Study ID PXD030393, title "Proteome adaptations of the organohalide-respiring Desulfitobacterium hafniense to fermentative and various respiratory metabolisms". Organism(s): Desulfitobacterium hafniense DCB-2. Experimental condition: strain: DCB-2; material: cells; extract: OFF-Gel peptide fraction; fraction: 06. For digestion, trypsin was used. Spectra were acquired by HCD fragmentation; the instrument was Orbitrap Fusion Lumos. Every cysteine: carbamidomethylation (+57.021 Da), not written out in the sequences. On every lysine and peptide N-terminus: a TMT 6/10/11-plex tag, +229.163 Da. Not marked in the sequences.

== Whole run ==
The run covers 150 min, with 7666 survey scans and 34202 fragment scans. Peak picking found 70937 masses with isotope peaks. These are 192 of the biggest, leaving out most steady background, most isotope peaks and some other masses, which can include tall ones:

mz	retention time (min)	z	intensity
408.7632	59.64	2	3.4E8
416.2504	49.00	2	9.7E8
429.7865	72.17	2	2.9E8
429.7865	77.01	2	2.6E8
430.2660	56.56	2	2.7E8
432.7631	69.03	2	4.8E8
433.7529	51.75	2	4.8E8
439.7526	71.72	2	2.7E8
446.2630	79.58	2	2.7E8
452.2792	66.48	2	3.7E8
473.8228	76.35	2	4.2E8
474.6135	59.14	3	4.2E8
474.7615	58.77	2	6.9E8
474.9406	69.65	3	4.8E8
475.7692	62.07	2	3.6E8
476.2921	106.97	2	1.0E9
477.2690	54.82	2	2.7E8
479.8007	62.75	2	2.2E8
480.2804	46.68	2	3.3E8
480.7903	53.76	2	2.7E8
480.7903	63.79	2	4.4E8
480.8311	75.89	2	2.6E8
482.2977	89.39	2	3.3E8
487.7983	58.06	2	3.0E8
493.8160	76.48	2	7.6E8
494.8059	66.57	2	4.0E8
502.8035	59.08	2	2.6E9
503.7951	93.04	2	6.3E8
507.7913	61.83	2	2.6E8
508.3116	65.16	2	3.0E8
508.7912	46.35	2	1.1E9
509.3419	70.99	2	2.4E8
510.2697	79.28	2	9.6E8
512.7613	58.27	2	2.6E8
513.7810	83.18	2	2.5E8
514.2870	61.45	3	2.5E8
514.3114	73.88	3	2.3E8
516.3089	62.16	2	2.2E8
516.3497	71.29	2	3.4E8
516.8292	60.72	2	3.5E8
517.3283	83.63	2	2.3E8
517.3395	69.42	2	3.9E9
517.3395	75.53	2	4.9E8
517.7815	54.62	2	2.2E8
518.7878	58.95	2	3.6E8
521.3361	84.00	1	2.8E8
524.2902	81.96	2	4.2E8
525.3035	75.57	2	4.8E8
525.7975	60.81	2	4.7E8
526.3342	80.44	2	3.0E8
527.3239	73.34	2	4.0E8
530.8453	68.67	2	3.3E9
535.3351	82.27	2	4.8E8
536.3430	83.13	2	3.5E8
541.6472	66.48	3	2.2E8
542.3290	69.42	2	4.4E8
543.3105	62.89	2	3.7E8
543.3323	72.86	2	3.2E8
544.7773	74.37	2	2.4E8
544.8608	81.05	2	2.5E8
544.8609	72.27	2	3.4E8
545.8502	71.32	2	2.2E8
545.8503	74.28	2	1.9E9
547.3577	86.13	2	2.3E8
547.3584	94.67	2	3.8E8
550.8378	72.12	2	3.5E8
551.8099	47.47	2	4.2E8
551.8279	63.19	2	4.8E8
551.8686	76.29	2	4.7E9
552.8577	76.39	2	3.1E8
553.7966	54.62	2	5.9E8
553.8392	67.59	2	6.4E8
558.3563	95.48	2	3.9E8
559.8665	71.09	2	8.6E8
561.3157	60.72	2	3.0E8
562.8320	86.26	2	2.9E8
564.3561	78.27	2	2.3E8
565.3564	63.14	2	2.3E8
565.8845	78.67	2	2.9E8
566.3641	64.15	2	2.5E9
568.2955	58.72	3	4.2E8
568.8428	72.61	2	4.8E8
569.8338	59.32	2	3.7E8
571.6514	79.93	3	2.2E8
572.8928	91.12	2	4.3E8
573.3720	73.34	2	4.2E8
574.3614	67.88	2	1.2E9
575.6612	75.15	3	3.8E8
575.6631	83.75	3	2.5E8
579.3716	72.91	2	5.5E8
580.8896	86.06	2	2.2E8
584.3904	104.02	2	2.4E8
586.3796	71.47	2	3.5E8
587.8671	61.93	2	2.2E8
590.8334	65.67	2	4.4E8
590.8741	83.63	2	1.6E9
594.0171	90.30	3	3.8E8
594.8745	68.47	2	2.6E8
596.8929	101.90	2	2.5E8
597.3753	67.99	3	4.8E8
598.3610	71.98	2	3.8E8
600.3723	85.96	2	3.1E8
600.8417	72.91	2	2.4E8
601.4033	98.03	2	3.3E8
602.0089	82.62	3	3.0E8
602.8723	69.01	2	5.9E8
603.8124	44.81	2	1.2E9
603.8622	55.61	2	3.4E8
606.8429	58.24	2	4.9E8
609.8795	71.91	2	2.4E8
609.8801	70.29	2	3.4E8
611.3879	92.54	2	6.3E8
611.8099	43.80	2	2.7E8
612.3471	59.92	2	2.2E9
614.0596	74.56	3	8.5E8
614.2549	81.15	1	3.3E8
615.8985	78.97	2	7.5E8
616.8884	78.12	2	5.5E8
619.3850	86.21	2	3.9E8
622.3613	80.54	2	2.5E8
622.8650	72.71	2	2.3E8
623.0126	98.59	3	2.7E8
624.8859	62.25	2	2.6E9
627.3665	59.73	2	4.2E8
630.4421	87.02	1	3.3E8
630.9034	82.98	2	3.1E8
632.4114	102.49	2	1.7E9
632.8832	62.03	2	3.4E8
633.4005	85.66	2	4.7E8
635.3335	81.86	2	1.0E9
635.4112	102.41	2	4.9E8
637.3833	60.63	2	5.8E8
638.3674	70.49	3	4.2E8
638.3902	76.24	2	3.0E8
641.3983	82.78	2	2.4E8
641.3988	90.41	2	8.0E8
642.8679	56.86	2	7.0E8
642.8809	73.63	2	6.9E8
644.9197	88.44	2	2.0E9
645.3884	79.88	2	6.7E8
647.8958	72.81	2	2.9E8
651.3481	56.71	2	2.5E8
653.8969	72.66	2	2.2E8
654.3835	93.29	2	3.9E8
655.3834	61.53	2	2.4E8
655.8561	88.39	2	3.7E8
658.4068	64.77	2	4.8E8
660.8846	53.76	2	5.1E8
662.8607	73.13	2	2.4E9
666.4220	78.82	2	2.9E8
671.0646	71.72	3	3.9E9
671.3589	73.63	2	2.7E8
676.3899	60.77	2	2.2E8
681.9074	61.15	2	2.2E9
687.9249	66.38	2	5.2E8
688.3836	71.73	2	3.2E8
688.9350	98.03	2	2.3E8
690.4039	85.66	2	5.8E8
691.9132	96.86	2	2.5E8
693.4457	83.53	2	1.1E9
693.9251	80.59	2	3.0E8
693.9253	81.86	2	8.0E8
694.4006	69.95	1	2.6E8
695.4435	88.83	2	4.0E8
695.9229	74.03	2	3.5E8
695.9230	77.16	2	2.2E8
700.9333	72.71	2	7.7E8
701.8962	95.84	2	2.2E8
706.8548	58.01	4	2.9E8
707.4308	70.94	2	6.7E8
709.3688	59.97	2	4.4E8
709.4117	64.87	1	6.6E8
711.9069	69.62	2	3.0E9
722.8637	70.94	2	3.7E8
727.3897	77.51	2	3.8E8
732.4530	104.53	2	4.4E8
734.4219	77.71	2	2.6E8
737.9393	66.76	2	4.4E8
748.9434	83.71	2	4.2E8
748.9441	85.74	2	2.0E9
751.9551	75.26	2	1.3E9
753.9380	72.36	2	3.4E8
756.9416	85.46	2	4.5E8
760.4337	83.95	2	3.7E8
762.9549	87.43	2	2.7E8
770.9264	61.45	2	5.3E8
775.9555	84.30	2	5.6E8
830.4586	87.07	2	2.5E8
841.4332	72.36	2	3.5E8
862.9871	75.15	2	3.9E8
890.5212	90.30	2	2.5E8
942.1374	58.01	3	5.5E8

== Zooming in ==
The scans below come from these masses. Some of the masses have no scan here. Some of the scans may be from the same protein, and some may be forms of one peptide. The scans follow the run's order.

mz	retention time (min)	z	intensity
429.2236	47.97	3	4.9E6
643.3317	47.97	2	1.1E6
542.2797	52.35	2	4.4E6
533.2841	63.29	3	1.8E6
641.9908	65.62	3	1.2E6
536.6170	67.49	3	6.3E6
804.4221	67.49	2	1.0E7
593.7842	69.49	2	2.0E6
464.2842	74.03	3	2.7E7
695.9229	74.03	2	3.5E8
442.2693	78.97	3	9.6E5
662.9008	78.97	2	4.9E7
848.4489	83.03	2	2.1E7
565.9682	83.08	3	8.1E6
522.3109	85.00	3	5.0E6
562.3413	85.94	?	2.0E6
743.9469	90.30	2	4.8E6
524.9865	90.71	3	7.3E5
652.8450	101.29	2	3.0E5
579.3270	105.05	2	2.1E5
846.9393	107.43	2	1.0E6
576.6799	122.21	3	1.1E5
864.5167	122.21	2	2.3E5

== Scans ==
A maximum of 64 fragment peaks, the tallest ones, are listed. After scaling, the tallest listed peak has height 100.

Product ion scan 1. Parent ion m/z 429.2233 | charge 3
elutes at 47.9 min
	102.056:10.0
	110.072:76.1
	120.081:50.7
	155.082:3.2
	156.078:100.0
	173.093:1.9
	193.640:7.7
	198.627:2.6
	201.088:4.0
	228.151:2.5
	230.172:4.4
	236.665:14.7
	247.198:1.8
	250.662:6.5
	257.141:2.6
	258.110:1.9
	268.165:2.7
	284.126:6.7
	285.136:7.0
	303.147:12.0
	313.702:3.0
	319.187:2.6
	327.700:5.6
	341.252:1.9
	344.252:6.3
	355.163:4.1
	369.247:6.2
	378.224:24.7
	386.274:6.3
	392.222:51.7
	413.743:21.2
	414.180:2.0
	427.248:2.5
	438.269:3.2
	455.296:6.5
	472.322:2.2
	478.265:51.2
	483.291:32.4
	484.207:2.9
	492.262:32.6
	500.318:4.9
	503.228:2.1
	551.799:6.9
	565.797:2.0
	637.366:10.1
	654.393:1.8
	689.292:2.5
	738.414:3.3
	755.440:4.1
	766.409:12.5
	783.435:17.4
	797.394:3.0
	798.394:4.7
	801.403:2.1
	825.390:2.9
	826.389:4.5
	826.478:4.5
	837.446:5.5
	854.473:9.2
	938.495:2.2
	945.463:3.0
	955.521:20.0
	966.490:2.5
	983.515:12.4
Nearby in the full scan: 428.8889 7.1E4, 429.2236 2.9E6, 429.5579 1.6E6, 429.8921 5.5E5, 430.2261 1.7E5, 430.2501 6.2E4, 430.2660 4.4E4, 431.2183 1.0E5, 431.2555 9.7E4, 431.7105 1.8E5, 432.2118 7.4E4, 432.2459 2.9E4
Peaks accounted for: immonium E = 102.06, immonium H = 110.07, immonium F = 120.08, internal PG = 155.08, y1 = 156.08, internal EA-CO = 173.09, b1(2+) = 193.64, internal EA = 201.09, tag ion = 230.17, b2(2+) = 250.66, internal GEA = 258.11, internal PGE = 284.13, y2-H2O = 285.14, y2 = 303.15, b4-NH3(2+) = 319.19, b4(2+) = 327.70, internal PGEA = 355.16, b1 = 386.27, b5(2+) = 392.22, y3-H2O = 414.18, a2 = 472.32, b2-NH3 = 483.29, internal PGEAE = 484.21, b7(2+) = 492.26, b2 = 500.32, y4 = 503.23, b8(2+) = 565.80, b4-NH3 = 637.37, b4 = 654.39, y6 = 689.29, a5 = 755.44, b5-NH3 = 766.41, b5 = 783.44, a6 = 826.48, b6-NH3 = 837.45, b6 = 854.47, a7 = 955.52, b7-NH3 = 966.49, b7 = 983.52
Likeliest peptide: RNPGEAEFH (confidence 0.99)
From: Glutamate dehydrogenase (Dhaf_4852, B8G0B1)

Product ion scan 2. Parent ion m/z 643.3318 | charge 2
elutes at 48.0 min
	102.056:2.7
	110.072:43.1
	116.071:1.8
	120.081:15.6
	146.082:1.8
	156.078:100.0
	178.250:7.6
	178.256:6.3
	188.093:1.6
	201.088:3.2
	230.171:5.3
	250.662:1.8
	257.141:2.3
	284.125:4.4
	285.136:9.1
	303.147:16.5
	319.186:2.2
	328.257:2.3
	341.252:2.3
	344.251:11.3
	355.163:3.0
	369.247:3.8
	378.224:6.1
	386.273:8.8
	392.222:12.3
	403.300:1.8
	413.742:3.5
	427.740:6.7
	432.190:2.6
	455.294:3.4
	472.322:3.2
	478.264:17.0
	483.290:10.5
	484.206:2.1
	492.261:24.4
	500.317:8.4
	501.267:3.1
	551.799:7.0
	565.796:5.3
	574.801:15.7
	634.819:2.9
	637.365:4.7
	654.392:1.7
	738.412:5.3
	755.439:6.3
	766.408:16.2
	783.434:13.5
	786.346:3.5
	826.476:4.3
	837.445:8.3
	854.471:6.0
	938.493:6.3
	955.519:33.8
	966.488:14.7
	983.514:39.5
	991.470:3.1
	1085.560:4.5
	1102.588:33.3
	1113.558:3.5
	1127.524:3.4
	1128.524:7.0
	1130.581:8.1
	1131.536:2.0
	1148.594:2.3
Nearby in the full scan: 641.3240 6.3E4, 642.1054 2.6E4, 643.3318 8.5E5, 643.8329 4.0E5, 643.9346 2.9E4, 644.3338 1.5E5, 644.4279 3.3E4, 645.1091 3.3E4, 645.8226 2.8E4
The same neutral mass as scan 1, in a different charge state and at about the same time. The peaks in common include that scan's b5, b5(2+), b6, b7, b7(2+), b8(2+), y1 and y2.
Peaks accounted for: immonium E = 102.06, immonium H = 110.07, immonium F = 120.08, y1 = 156.08, internal EA = 201.09, tag ion = 230.17, internal PGE = 284.13, y2-H2O = 285.14, y2 = 303.15, b4-NH3(2+) = 319.19, internal PGEA = 355.16, b1 = 386.27, b5(2+) = 392.22, b6(2+) = 427.74, y3 = 432.19, a2 = 472.32, b2-NH3 = 483.29, internal PGEAE = 484.21, b7(2+) = 492.26, b2 = 500.32, b8(2+) = 565.80, precursor-NH3(2+) = 634.82, b4-NH3 = 637.37, b4 = 654.39, a5 = 755.44, b5-NH3 = 766.41, b5 = 783.43, y7 = 786.35, a6 = 826.48, b6-NH3 = 837.45, b6 = 854.47, a7 = 955.52, b7-NH3 = 966.49, b7 = 983.51, a8 = 1102.59, b8-NH3 = 1113.56, b8 = 1130.58
Likeliest peptide: RNPGEAEFH (confidence 0.99)
From: Glutamate dehydrogenase (Dhaf_4852, B8G0B1)

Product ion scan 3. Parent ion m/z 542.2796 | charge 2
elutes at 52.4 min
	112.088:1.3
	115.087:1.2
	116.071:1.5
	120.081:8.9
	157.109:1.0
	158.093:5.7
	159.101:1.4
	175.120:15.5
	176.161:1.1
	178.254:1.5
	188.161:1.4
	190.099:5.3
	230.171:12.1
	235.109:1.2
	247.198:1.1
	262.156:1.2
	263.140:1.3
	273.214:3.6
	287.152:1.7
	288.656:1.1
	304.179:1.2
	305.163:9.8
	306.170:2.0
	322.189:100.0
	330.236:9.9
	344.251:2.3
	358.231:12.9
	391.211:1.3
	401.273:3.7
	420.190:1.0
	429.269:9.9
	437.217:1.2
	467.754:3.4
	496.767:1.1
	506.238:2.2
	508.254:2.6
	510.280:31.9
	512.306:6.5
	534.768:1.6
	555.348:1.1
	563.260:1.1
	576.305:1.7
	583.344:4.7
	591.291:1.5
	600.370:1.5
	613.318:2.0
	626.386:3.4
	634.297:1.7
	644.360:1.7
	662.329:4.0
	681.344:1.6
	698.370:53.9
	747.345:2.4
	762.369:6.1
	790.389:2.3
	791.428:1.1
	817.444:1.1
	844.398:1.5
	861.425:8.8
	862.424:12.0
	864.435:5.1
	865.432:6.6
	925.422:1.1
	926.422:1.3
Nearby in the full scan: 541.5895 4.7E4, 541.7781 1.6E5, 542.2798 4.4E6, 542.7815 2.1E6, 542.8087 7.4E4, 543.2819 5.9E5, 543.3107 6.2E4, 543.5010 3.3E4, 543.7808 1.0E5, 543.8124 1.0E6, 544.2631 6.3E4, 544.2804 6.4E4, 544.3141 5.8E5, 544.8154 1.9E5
Peaks accounted for: immonium R-NH3 = 112.09, immonium F = 120.08, y1-H2O = 157.11, y1-NH3 = 158.09, y1 = 175.12, tag ion = 230.17, y2-H2O = 304.18, y2-NH3 = 305.16, y2 = 322.19, a1 = 330.24, b1 = 358.23, a2 = 401.27, y3-NH3 = 420.19, b2 = 429.27, y3 = 437.22, y4 = 508.25, precursor-CH4SO(2+) = 510.28, b3-CH4SO = 512.31, b3 = 576.31, b4-CH4SO = 583.34, y5-CH4SO = 591.29, y6-CH4SO = 662.33, b5-CH4SO = 698.37, b5 = 762.37
Likeliest peptide: QAM[+15.9949]ADFR (confidence 0.99)
From: DEAD/DEAH box helicase domain protein (Dhaf_2927, B8FYM7)

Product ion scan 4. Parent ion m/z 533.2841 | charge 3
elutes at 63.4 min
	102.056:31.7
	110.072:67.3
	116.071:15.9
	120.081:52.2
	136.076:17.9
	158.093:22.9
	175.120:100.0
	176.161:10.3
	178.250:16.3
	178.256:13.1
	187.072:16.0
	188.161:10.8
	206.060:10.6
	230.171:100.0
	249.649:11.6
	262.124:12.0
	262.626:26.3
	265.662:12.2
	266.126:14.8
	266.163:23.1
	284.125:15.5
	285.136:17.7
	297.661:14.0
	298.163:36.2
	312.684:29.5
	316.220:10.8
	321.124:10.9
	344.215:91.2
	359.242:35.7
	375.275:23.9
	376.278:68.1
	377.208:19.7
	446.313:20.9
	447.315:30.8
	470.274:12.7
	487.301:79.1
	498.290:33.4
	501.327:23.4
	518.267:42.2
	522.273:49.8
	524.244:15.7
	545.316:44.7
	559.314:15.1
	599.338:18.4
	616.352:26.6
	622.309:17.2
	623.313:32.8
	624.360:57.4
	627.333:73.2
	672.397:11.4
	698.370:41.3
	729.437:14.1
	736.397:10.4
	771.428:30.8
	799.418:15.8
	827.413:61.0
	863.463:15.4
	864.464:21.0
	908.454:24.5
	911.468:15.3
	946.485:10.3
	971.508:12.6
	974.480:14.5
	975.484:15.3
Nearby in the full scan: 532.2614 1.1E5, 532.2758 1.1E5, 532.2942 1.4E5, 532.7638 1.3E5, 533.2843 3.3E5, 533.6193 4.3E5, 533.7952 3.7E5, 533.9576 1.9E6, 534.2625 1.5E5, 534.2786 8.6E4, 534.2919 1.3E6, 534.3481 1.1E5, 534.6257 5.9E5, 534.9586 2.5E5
Peaks accounted for: immonium E = 102.06, immonium H = 110.07, immonium F = 120.08, y1-NH3 = 158.09, y1 = 175.12, internal GE = 187.07, tag ion = 230.17, internal HQ = 266.13, internal PGE = 284.13, internal FH = 285.14, y5(2+) = 312.68, a1 = 316.22, b1 = 344.22, y3 = 359.24, y4-NH3 = 470.27, y4 = 487.30, b3 = 498.29, a4 = 599.34, y5 = 624.36, b4 = 627.33, b5 = 698.37, y6 = 771.43, precursor(2+) = 799.42, b6 = 827.41, a7 = 946.49, y8 = 971.51, b7 = 974.48, b7 M+1 = 975.48
Likeliest peptide: NPGEAEFHQALR (confidence 0.99)
From: Glutamate dehydrogenase (Dhaf_4852, B8G0B1)

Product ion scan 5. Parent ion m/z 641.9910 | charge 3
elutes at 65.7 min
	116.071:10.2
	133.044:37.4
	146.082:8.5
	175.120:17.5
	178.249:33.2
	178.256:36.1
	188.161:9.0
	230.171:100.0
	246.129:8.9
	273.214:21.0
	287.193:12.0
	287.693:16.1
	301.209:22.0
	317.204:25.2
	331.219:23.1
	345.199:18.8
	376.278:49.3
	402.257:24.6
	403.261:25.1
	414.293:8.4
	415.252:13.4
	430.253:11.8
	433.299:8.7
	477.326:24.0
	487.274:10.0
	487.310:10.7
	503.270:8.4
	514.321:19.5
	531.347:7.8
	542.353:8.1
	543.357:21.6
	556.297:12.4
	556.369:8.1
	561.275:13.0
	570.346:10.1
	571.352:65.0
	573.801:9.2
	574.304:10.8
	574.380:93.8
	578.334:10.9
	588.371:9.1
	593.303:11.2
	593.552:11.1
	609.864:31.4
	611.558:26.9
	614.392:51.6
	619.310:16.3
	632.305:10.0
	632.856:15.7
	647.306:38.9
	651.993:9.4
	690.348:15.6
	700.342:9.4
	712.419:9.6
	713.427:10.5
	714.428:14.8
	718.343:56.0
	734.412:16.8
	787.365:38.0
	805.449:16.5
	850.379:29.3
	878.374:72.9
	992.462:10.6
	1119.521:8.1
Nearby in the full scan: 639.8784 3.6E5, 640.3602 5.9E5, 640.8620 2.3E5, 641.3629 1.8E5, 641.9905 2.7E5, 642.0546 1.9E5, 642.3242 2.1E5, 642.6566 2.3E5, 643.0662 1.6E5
Peaks accounted for: immonium C(cam) = 133.04, tag ion = 230.17, a1 = 273.21, y3(2+) = 287.69, b1 = 301.21, y1 = 376.28, a2 = 402.26, b2 = 430.25, y2 = 477.33, b3 = 487.27, y3-H2O = 556.37, y3 = 574.38, a4 = 619.31, b4 = 647.31, a5 = 690.35, b5 = 718.34, y4 = 734.41, y5 = 805.45, a6 = 850.38, b6 = 878.37, b8 = 1119.52
Likeliest peptide: AEGCACIQACPTK (confidence 0.99)
From: 4Fe-4S ferredoxin iron-sulfur binding domain protein (Dhaf_3791, B8FRP7)

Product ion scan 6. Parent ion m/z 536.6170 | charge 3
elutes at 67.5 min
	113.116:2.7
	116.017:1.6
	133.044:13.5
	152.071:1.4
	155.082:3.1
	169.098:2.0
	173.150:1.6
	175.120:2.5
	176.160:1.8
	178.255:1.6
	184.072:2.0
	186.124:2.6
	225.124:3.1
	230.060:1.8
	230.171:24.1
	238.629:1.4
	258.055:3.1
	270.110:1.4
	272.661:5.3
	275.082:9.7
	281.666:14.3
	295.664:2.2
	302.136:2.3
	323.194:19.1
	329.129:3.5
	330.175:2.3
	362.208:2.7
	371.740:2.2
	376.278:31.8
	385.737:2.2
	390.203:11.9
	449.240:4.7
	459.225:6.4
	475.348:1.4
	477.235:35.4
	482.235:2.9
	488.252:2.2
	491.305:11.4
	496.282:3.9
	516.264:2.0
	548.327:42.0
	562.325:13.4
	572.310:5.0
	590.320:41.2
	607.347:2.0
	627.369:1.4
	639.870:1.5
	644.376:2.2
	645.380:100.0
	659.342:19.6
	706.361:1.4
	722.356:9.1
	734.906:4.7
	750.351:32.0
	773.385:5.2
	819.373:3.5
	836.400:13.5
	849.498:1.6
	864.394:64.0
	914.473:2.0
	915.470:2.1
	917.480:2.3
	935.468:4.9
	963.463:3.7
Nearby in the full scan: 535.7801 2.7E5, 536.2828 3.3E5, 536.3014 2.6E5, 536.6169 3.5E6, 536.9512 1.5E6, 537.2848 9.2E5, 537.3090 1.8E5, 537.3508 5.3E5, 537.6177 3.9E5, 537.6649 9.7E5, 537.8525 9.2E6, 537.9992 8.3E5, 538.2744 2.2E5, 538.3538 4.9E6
Peaks accounted for: immonium C(cam) = 133.04, internal PG = 155.08, tag ion = 230.17, internal PGD = 270.11, internal CN = 275.08, y4(2+) = 323.19, a1 = 362.21, y1 = 376.28, b1 = 390.20, a2 = 449.24, b2-H2O = 459.23, b2 = 477.24, y2 = 491.31, y3 = 548.33, a3 = 562.33, b3-H2O = 572.31, b3 = 590.32, y4-H2O = 627.37, y4 = 645.38, a4 = 722.36, b4 = 750.35, a5 = 836.40, b5 = 864.39, a6 = 935.47, b6 = 963.46
Likeliest peptide: CSICNVPGDK (confidence 0.99)
From: Rubrerythrin (Dhaf_2295, B8FT92)

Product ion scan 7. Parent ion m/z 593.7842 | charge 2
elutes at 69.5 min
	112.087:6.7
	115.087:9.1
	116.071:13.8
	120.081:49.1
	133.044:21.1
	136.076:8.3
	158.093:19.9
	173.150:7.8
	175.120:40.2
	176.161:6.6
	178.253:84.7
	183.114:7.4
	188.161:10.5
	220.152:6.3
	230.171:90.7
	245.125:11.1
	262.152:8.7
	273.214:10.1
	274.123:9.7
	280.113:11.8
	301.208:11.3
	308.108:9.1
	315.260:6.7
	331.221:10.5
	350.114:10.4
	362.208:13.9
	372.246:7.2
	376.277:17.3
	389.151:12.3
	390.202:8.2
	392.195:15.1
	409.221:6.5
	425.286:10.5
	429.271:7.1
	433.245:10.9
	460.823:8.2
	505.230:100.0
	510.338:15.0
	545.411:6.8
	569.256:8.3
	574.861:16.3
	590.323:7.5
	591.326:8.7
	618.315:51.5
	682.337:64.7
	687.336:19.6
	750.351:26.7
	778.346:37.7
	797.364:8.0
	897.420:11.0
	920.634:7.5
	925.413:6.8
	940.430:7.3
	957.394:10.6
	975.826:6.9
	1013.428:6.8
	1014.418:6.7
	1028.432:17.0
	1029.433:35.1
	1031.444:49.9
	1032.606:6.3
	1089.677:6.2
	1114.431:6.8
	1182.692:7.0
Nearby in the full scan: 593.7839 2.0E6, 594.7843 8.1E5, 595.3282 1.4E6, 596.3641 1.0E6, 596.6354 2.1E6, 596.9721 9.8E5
Peaks accounted for: immonium R-NH3 = 112.09, immonium F = 120.08, immonium C(cam) = 133.04, y1-NH3 = 158.09, y1 = 175.12, tag ion = 230.17, y2-NH3 = 245.13, y2 = 262.15, a1 = 362.21, internal DLC = 389.15, b1 = 390.20, y3-NH3 = 392.20, y3 = 409.22, b2 = 505.23, y4 = 569.26, a3 = 590.32, b3 = 618.32, y5 = 682.34, a4 = 750.35, b4 = 778.35, y6 = 797.36, a5 = 897.42, b5 = 925.41
Likeliest peptide: CDLCFSR (confidence 0.99)
From: 4Fe-4S ferredoxin iron-sulfur binding domain protein (Dhaf_3791, B8FRP7)

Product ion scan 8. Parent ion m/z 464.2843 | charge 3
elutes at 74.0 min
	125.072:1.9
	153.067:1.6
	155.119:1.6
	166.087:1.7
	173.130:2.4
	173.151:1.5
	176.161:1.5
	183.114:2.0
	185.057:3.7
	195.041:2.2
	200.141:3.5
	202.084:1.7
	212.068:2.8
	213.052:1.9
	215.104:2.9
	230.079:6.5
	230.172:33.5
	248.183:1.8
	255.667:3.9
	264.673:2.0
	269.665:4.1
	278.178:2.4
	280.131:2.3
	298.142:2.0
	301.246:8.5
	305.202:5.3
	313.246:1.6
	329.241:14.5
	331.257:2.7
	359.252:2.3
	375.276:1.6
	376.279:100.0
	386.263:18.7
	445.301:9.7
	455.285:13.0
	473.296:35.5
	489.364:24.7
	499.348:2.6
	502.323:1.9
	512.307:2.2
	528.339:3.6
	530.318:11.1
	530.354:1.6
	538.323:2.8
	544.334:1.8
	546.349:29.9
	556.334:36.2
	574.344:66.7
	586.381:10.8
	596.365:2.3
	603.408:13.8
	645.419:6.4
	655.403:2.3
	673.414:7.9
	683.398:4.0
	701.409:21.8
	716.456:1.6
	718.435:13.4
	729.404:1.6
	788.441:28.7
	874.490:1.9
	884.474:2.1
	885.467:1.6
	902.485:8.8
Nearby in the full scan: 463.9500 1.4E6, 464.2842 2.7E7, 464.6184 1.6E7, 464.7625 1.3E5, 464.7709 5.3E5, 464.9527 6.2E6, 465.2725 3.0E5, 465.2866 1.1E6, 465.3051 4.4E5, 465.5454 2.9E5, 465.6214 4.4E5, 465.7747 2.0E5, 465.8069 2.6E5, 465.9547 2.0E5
Peaks accounted for: internal DN-CO = 202.08, internal VD = 215.10, internal DN = 230.08, tag ion = 230.17, a1 = 301.25, b1 = 329.24, y1-NH3 = 359.25, y1 = 376.28, b2 = 386.26, a3 = 445.30, b3-H2O = 455.29, b3 = 473.30, y2 = 489.36, a4 = 546.35, b4-H2O = 556.33, b4 = 574.34, y3-NH3 = 586.38, y3 = 603.41, a5 = 645.42, b5-H2O = 655.40, b5 = 673.41, y4-NH3 = 701.41, y4 = 718.44, b6 = 788.44, a7 = 874.49, b7-H2O = 884.47, b7-NH3 = 885.47, b7 = 902.49
Likeliest peptide: VGSTVDNLK (confidence 0.99)
From: Rubrerythrin (Dhaf_2295, B8FT92)

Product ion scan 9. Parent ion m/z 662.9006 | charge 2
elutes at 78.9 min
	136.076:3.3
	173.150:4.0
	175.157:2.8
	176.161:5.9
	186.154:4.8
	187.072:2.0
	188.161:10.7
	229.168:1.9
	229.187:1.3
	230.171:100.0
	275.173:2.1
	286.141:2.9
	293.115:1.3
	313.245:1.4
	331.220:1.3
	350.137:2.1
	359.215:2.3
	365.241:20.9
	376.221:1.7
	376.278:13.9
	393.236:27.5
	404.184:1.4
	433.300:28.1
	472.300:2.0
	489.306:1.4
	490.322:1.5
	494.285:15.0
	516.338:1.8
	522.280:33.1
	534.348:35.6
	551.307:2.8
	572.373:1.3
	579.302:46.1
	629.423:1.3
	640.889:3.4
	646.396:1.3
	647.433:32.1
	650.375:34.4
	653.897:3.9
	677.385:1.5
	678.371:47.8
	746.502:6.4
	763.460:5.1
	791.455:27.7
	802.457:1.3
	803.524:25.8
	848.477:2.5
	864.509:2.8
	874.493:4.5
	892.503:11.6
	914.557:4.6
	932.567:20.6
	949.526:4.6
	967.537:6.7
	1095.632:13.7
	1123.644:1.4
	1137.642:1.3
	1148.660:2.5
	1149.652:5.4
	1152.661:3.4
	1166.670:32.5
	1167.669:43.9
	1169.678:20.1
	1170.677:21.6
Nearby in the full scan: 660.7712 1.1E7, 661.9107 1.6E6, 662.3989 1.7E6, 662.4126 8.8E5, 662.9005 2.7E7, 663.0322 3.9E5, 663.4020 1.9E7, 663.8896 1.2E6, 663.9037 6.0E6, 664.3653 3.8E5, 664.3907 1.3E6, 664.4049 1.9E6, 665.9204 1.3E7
Peaks accounted for: immonium Y = 136.08, internal EG = 187.07, tag ion = 230.17, internal EGV = 286.14, a1 = 365.24, y1 = 376.28, b1 = 393.24, y2 = 433.30, a2 = 494.29, y3-H2O = 516.34, b2 = 522.28, y3 = 534.35, a3 = 551.31, b3 = 579.30, y4-H2O = 629.42, y4 = 647.43, a4 = 650.38, precursor-H2O(2+) = 653.90, b4 = 678.37, y5 = 746.50, a5 = 763.46, b5 = 791.46, y6 = 803.52, a6 = 864.51, b6-H2O = 874.49, b6 = 892.50, y7-H2O = 914.56, y7 = 932.57, b7 = 949.53
Likeliest peptide: YEGVLTGK (confidence 0.99)
From: Glutamate dehydrogenase (Dhaf_4852, B8G0B1)

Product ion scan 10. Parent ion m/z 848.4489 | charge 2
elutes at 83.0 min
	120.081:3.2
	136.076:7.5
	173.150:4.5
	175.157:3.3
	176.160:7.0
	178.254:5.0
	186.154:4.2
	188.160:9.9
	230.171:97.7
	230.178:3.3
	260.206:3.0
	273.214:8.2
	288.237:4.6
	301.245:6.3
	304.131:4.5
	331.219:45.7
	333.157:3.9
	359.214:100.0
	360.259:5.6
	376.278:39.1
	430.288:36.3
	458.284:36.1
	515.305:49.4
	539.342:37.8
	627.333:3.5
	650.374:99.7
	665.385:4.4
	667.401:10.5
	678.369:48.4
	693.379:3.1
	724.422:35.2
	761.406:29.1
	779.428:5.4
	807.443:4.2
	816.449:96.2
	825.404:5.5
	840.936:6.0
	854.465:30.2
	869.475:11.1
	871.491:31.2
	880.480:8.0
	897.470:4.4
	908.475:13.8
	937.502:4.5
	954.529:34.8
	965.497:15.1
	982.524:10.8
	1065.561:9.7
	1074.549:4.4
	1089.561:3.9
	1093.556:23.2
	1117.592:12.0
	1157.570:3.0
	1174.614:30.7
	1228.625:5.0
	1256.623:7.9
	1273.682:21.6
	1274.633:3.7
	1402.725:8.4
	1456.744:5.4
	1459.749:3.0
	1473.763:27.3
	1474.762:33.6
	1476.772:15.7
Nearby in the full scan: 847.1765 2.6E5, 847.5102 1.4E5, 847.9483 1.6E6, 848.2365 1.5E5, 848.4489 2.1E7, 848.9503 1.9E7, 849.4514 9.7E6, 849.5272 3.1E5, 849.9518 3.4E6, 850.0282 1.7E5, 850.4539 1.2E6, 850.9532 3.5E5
Peaks accounted for: immonium F = 120.08, immonium Y = 136.08, tag ion = 230.17, a1 = 331.22, internal FGQ = 333.16, b1 = 359.21, y1 = 376.28, a2 = 430.29, b2 = 458.28, b3 = 515.31, y2 = 539.34, y3-NH3 = 650.37, y3 = 667.40, b4 = 678.37, y4 = 724.42, b5-CH4SO = 761.41, precursor-CH4SO(2+) = 816.45, b5 = 825.40, y5-NH3 = 854.47, y5 = 871.49, b6-CH4SO = 908.48, y6-CH4SO = 954.53, b7-CH4SO = 965.50, b8-CH4SO = 1093.56, y7-CH4SO = 1117.59, y8-CH4SO = 1174.61, b9-CH4SO = 1256.62, y9-CH4SO = 1273.68
Likeliest peptide: EVGYM[+15.9949]FGQYK (confidence 0.99)
From: Glutamate dehydrogenase (Dhaf_4852, B8G0B1)

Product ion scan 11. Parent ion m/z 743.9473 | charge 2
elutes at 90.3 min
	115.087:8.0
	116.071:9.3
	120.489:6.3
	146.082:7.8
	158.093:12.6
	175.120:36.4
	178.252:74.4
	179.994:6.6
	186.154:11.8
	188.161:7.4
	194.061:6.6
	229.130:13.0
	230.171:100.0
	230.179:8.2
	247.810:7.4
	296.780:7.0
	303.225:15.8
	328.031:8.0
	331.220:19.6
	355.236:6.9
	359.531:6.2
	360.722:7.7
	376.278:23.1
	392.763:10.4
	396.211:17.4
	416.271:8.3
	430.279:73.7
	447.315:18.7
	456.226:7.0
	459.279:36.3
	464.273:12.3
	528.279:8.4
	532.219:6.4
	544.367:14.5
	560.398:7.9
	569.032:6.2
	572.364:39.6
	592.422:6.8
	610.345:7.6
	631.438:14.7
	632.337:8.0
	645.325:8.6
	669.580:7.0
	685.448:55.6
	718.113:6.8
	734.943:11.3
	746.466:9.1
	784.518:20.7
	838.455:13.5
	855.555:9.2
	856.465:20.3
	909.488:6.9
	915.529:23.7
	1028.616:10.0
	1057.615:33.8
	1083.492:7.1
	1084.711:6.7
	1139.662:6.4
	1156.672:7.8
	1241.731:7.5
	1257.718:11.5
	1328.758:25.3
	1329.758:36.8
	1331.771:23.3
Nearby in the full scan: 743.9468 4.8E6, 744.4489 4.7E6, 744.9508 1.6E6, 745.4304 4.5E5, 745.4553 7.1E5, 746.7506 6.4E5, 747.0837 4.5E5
Peaks accounted for: y1-NH3 = 158.09, y1 = 175.12, y2-NH3 = 229.13, tag ion = 230.17, a1 = 303.23, b1 = 331.22, internal QLL = 355.24, y4 = 430.28, b2 = 459.28, y5-NH3 = 528.28, a3 = 544.37, b3 = 572.36, y6 = 632.34, b4 = 685.45, precursor-H2O(2+) = 734.94, b5 = 784.52, b6 = 855.56, y9 = 915.53, y10 = 1028.62, b8 = 1057.62, y11 = 1156.67, b10 = 1241.73
Likeliest peptide: TQLLVASDLAAR (confidence 0.99)
From: DEAD/DEAH box helicase domain protein (Dhaf_2927, B8FYM7)

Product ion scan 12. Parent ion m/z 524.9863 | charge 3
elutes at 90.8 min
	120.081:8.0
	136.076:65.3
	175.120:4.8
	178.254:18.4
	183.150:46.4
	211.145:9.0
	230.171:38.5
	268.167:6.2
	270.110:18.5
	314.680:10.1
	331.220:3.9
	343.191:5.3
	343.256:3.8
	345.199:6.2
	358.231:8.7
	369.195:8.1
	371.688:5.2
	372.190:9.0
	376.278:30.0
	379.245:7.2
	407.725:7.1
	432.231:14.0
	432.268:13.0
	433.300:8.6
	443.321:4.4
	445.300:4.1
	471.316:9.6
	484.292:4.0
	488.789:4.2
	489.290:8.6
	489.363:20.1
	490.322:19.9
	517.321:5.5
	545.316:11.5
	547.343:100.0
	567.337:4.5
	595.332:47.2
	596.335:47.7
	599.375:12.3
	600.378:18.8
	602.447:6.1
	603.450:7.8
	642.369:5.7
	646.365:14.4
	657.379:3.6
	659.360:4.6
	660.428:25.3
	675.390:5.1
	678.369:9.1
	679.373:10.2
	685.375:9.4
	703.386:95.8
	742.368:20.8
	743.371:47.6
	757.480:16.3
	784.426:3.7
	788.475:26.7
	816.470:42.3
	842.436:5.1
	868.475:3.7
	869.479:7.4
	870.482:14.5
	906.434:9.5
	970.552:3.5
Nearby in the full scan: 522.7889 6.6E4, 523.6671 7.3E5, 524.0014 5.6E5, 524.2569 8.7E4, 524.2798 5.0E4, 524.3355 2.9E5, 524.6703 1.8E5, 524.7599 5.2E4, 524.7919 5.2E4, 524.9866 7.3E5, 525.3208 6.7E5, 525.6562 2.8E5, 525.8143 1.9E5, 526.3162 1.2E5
Peaks accounted for: tag ion = 230.17, internal GLP = 268.17, b1 = 345.20, y1 = 376.28, y6(2+) = 379.25, b2 = 432.23, y2 = 433.30, y3 = 490.32, a3 = 517.32, b3 = 545.32, y4 = 547.34, b4 = 646.37, y5 = 660.43, a5 = 675.39, b5-H2O = 685.38, b5 = 703.39, y6 = 757.48, a6 = 788.48, b6 = 816.47
Likeliest peptide: N[+0.9840]SLTGLPIGGGK (confidence 0.99)
From: Glutamate dehydrogenase (Dhaf_4852, B8G0B1)

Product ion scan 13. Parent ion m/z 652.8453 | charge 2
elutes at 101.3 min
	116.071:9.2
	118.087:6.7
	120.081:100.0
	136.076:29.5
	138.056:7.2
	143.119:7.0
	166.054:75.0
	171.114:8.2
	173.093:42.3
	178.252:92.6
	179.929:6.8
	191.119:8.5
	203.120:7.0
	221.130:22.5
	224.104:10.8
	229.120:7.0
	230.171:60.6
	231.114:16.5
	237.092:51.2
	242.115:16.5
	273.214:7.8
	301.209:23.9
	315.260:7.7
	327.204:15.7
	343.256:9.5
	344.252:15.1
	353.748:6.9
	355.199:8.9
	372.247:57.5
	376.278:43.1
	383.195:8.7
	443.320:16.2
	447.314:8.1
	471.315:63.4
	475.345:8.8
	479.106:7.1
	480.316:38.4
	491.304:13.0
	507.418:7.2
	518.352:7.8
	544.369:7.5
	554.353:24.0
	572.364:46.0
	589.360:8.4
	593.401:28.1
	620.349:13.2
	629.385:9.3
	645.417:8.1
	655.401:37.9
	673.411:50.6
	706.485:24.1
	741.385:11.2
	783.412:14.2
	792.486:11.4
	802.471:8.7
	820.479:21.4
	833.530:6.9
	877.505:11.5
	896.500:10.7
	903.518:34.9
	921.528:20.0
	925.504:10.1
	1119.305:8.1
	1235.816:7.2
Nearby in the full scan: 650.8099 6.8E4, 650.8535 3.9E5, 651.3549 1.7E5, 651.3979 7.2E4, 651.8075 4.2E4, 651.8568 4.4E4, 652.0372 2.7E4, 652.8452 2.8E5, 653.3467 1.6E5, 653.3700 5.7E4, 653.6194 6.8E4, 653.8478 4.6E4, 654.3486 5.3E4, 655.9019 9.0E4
Peaks accounted for: immonium F = 120.08, internal AV-CO = 143.12, y1 = 166.05, internal AV = 171.11, y2-CH4SO = 173.09, tag ion = 230.17, y2 = 237.09, a1 = 273.21, b1 = 301.21, a2 = 344.25, b2 = 372.25, a3 = 443.32, b3 = 471.32, a4 = 544.37, b4-H2O = 554.35, b4 = 572.36, a5 = 645.42, b5-H2O = 655.40, b5 = 673.41, a6 = 792.49, b6-H2O = 802.47, b6 = 820.48, b7-H2O = 903.52, b7 = 921.53
Likeliest peptide: AAVTTFTFAM[+15.9949] (confidence 0.99)
From: Rubrerythrin (Dhaf_2295, B8FT92)

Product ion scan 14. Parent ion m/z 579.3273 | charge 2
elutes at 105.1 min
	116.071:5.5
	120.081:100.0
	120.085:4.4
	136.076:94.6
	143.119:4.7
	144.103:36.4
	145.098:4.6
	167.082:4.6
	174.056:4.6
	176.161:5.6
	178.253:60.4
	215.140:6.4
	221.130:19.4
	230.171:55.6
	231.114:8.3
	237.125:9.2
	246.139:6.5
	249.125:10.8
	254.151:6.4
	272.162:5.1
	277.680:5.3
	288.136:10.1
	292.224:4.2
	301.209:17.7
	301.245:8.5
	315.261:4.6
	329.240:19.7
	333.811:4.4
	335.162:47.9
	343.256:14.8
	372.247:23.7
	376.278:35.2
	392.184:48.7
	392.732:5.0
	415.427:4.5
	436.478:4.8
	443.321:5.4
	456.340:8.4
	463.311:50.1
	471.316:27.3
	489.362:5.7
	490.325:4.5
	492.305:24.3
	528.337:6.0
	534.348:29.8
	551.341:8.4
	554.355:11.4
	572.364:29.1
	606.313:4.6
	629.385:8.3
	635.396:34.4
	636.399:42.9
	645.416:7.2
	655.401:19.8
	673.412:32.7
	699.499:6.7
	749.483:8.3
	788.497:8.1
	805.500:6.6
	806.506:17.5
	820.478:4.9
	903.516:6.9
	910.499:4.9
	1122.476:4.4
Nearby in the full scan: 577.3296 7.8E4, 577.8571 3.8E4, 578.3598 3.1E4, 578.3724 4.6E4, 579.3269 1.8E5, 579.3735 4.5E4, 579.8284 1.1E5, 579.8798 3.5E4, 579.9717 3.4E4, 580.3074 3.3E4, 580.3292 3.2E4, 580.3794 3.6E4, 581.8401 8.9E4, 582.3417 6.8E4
Against scan 13, the neutral mass is about 147.04 Da lighter. The peaks in common include scan 13's b1, b2, b3, b4, b5 and b6.
Peaks accounted for: immonium F = 120.08, tag ion = 230.17, y2 = 237.13, internal AVT-H2O = 254.15, internal AVT = 272.16, b1 = 301.21, b2 = 372.25, a3 = 443.32, b3 = 471.32, b4-H2O = 554.36, b4 = 572.36, a5 = 645.42, b5-H2O = 655.40, b5 = 673.41, b6 = 820.48, b7-H2O = 903.52
Likeliest peptide: AAVTTFTFA (confidence 0.99)
From: Rubrerythrin (Dhaf_2295, B8FT92)

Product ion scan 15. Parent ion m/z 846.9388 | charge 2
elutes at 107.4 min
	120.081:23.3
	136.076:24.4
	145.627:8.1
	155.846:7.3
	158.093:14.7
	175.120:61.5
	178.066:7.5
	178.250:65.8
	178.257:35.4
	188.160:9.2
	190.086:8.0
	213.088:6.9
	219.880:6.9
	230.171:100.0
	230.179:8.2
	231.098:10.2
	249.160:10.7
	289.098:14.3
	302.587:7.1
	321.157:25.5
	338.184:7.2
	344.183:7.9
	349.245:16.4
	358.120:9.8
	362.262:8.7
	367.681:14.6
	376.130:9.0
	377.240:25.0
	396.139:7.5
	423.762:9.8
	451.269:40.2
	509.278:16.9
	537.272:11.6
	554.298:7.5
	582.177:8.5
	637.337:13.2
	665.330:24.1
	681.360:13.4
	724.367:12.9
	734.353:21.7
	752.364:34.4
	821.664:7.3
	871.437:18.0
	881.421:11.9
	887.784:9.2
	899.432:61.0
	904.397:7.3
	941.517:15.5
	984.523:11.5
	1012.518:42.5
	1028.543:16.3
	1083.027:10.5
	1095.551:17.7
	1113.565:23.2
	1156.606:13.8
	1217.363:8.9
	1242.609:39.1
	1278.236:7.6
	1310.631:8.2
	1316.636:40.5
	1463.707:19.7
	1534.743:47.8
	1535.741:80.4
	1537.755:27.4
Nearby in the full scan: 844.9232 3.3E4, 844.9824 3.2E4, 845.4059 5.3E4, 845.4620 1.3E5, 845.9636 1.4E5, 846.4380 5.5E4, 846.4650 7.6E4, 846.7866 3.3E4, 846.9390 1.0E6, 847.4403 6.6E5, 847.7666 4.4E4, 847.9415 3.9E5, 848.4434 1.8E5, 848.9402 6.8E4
Peaks accounted for: immonium F = 120.08, immonium Y = 136.08, y1-NH3 = 158.09, y1 = 175.12, internal TE-H2O = 213.09, tag ion = 230.17, internal TE = 231.10, internal CQ = 289.10, y2-NH3 = 321.16, y2 = 338.18, internal ITE = 344.18, a1 = 349.25, internal CQS-H2O = 358.12, internal CQS = 376.13, b1 = 377.24, y3 = 451.27, a2 = 509.28, b2 = 537.27, a3 = 637.34, b3 = 665.33, y5 = 681.36, a4 = 724.37, b4-H2O = 734.35, b4 = 752.36, a5 = 871.44, b5-H2O = 881.42, b5 = 899.43, y7 = 941.52, a6 = 984.52, b6 = 1012.52, y8 = 1028.54, b7-H2O = 1095.55, b7 = 1113.57, y9 = 1156.61, b8 = 1242.61, y10 = 1316.64
Likeliest peptide: FCQSFITELYR (confidence 0.99)
From: Glutamate dehydrogenase (Dhaf_4852, B8G0B1)

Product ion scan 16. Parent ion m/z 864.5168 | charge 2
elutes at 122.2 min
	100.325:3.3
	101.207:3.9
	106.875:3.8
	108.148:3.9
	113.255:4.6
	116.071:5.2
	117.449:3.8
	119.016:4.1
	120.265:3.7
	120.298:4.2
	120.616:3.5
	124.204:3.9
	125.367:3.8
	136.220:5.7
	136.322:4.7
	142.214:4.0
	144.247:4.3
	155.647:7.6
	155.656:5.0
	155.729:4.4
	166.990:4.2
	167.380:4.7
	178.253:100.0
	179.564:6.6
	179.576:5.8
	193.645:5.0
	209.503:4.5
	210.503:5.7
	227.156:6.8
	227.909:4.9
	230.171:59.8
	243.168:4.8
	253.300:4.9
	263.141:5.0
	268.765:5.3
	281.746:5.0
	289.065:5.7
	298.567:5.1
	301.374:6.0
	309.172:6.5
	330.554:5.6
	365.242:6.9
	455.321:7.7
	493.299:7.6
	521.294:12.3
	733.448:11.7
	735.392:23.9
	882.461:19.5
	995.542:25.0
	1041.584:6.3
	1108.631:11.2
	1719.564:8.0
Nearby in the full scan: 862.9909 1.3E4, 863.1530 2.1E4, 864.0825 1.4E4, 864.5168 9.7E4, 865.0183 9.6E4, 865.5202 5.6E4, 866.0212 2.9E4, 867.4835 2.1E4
Peaks accounted for: tag ion = 230.17, y2 = 263.14, a1 = 365.24, a3 = 493.30, b3 = 521.29, b9(2+) = 733.45, b5 = 735.39, b6 = 882.46, b7 = 995.54, b8 = 1108.63
Likeliest peptide: YGAVDFLIKPF (confidence 0.99)
From: Transcriptional regulatory protein (Dhaf_1239, B8G181)

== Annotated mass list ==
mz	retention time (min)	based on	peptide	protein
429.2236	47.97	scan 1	RNPGEAEFH	Glutamate dehydrogenase (B8G0B1)
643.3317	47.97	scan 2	RNPGEAEFH	Glutamate dehydrogenase (B8G0B1)
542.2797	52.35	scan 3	QAM[+15.9949]ADFR	DEAD/DEAH box helicase domain protein (B8FYM7)
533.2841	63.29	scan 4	NPGEAEFHQALR	Glutamate dehydrogenase (B8G0B1)
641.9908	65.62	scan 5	AEGCACIQACPTK	4Fe-4S ferredoxin iron-sulfur binding domain protein (B8FRP7)
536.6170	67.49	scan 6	CSICNVPGDK	Rubrerythrin (B8FT92)
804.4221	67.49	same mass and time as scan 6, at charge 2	CSICNVPGDK	Rubrerythrin (B8FT92)
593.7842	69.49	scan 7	CDLCFSR	4Fe-4S ferredoxin iron-sulfur binding domain protein (B8FRP7)
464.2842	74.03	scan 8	VGSTVDNLK	Rubrerythrin (B8FT92)
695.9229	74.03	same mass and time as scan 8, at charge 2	VGSTVDNLK	Rubrerythrin (B8FT92)
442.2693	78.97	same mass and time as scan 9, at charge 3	YEGVLTGK	Glutamate dehydrogenase (B8G0B1)
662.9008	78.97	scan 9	YEGVLTGK	Glutamate dehydrogenase (B8G0B1)
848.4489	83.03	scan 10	EVGYM[+15.9949]FGQYK	Glutamate dehydrogenase (B8G0B1)
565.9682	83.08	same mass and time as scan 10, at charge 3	EVGYM[+15.9949]FGQYK	Glutamate dehydrogenase (B8G0B1)
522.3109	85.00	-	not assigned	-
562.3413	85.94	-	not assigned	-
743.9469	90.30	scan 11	TQLLVASDLAAR	DEAD/DEAH box helicase domain protein (B8FYM7)
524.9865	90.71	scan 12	N[+0.9840]SLTGLPIGGGK	Glutamate dehydrogenase (B8G0B1)
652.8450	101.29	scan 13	AAVTTFTFAM[+15.9949]	Rubrerythrin (B8FT92)
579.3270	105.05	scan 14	AAVTTFTFA	Rubrerythrin (B8FT92)
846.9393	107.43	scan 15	FCQSFITELYR	Glutamate dehydrogenase (B8G0B1)
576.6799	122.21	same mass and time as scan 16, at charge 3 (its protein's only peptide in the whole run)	YGAVDFLIKPF	Transcriptional regulatory protein (B8G181) (rests on one peptide)
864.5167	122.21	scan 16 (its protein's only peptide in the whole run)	YGAVDFLIKPF	Transcriptional regulatory protein (B8G181) (rests on one peptide)

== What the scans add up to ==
- Scans 1, 2, 4, 9, 10, 12 and 15: 6 peptides of Glutamate dehydrogenase (Dhaf_4852, B8G0B1). These scans cover residues 14-26, 114-125, 143-153, 172-181 and 187-194 of its 444 residues.
- Scans 3 and 11: 2 peptides of DEAD/DEAH box helicase domain protein (Dhaf_2927, B8FYM7). These scans cover residues 289-295 and 299-310 of its 443 residues.
- Scans 5 and 7: 2 peptides of 4Fe-4S ferredoxin iron-sulfur binding domain protein (Dhaf_3791, B8FRP7). These scans cover residues 132-138 and 144-156 of its 162 residues.
- Scans 6, 8, 13 and 14: 4 peptides of Rubrerythrin (Dhaf_2295, B8FT92). These scans cover residues 64-72, 100-109 and 151-160 of its 164 residues.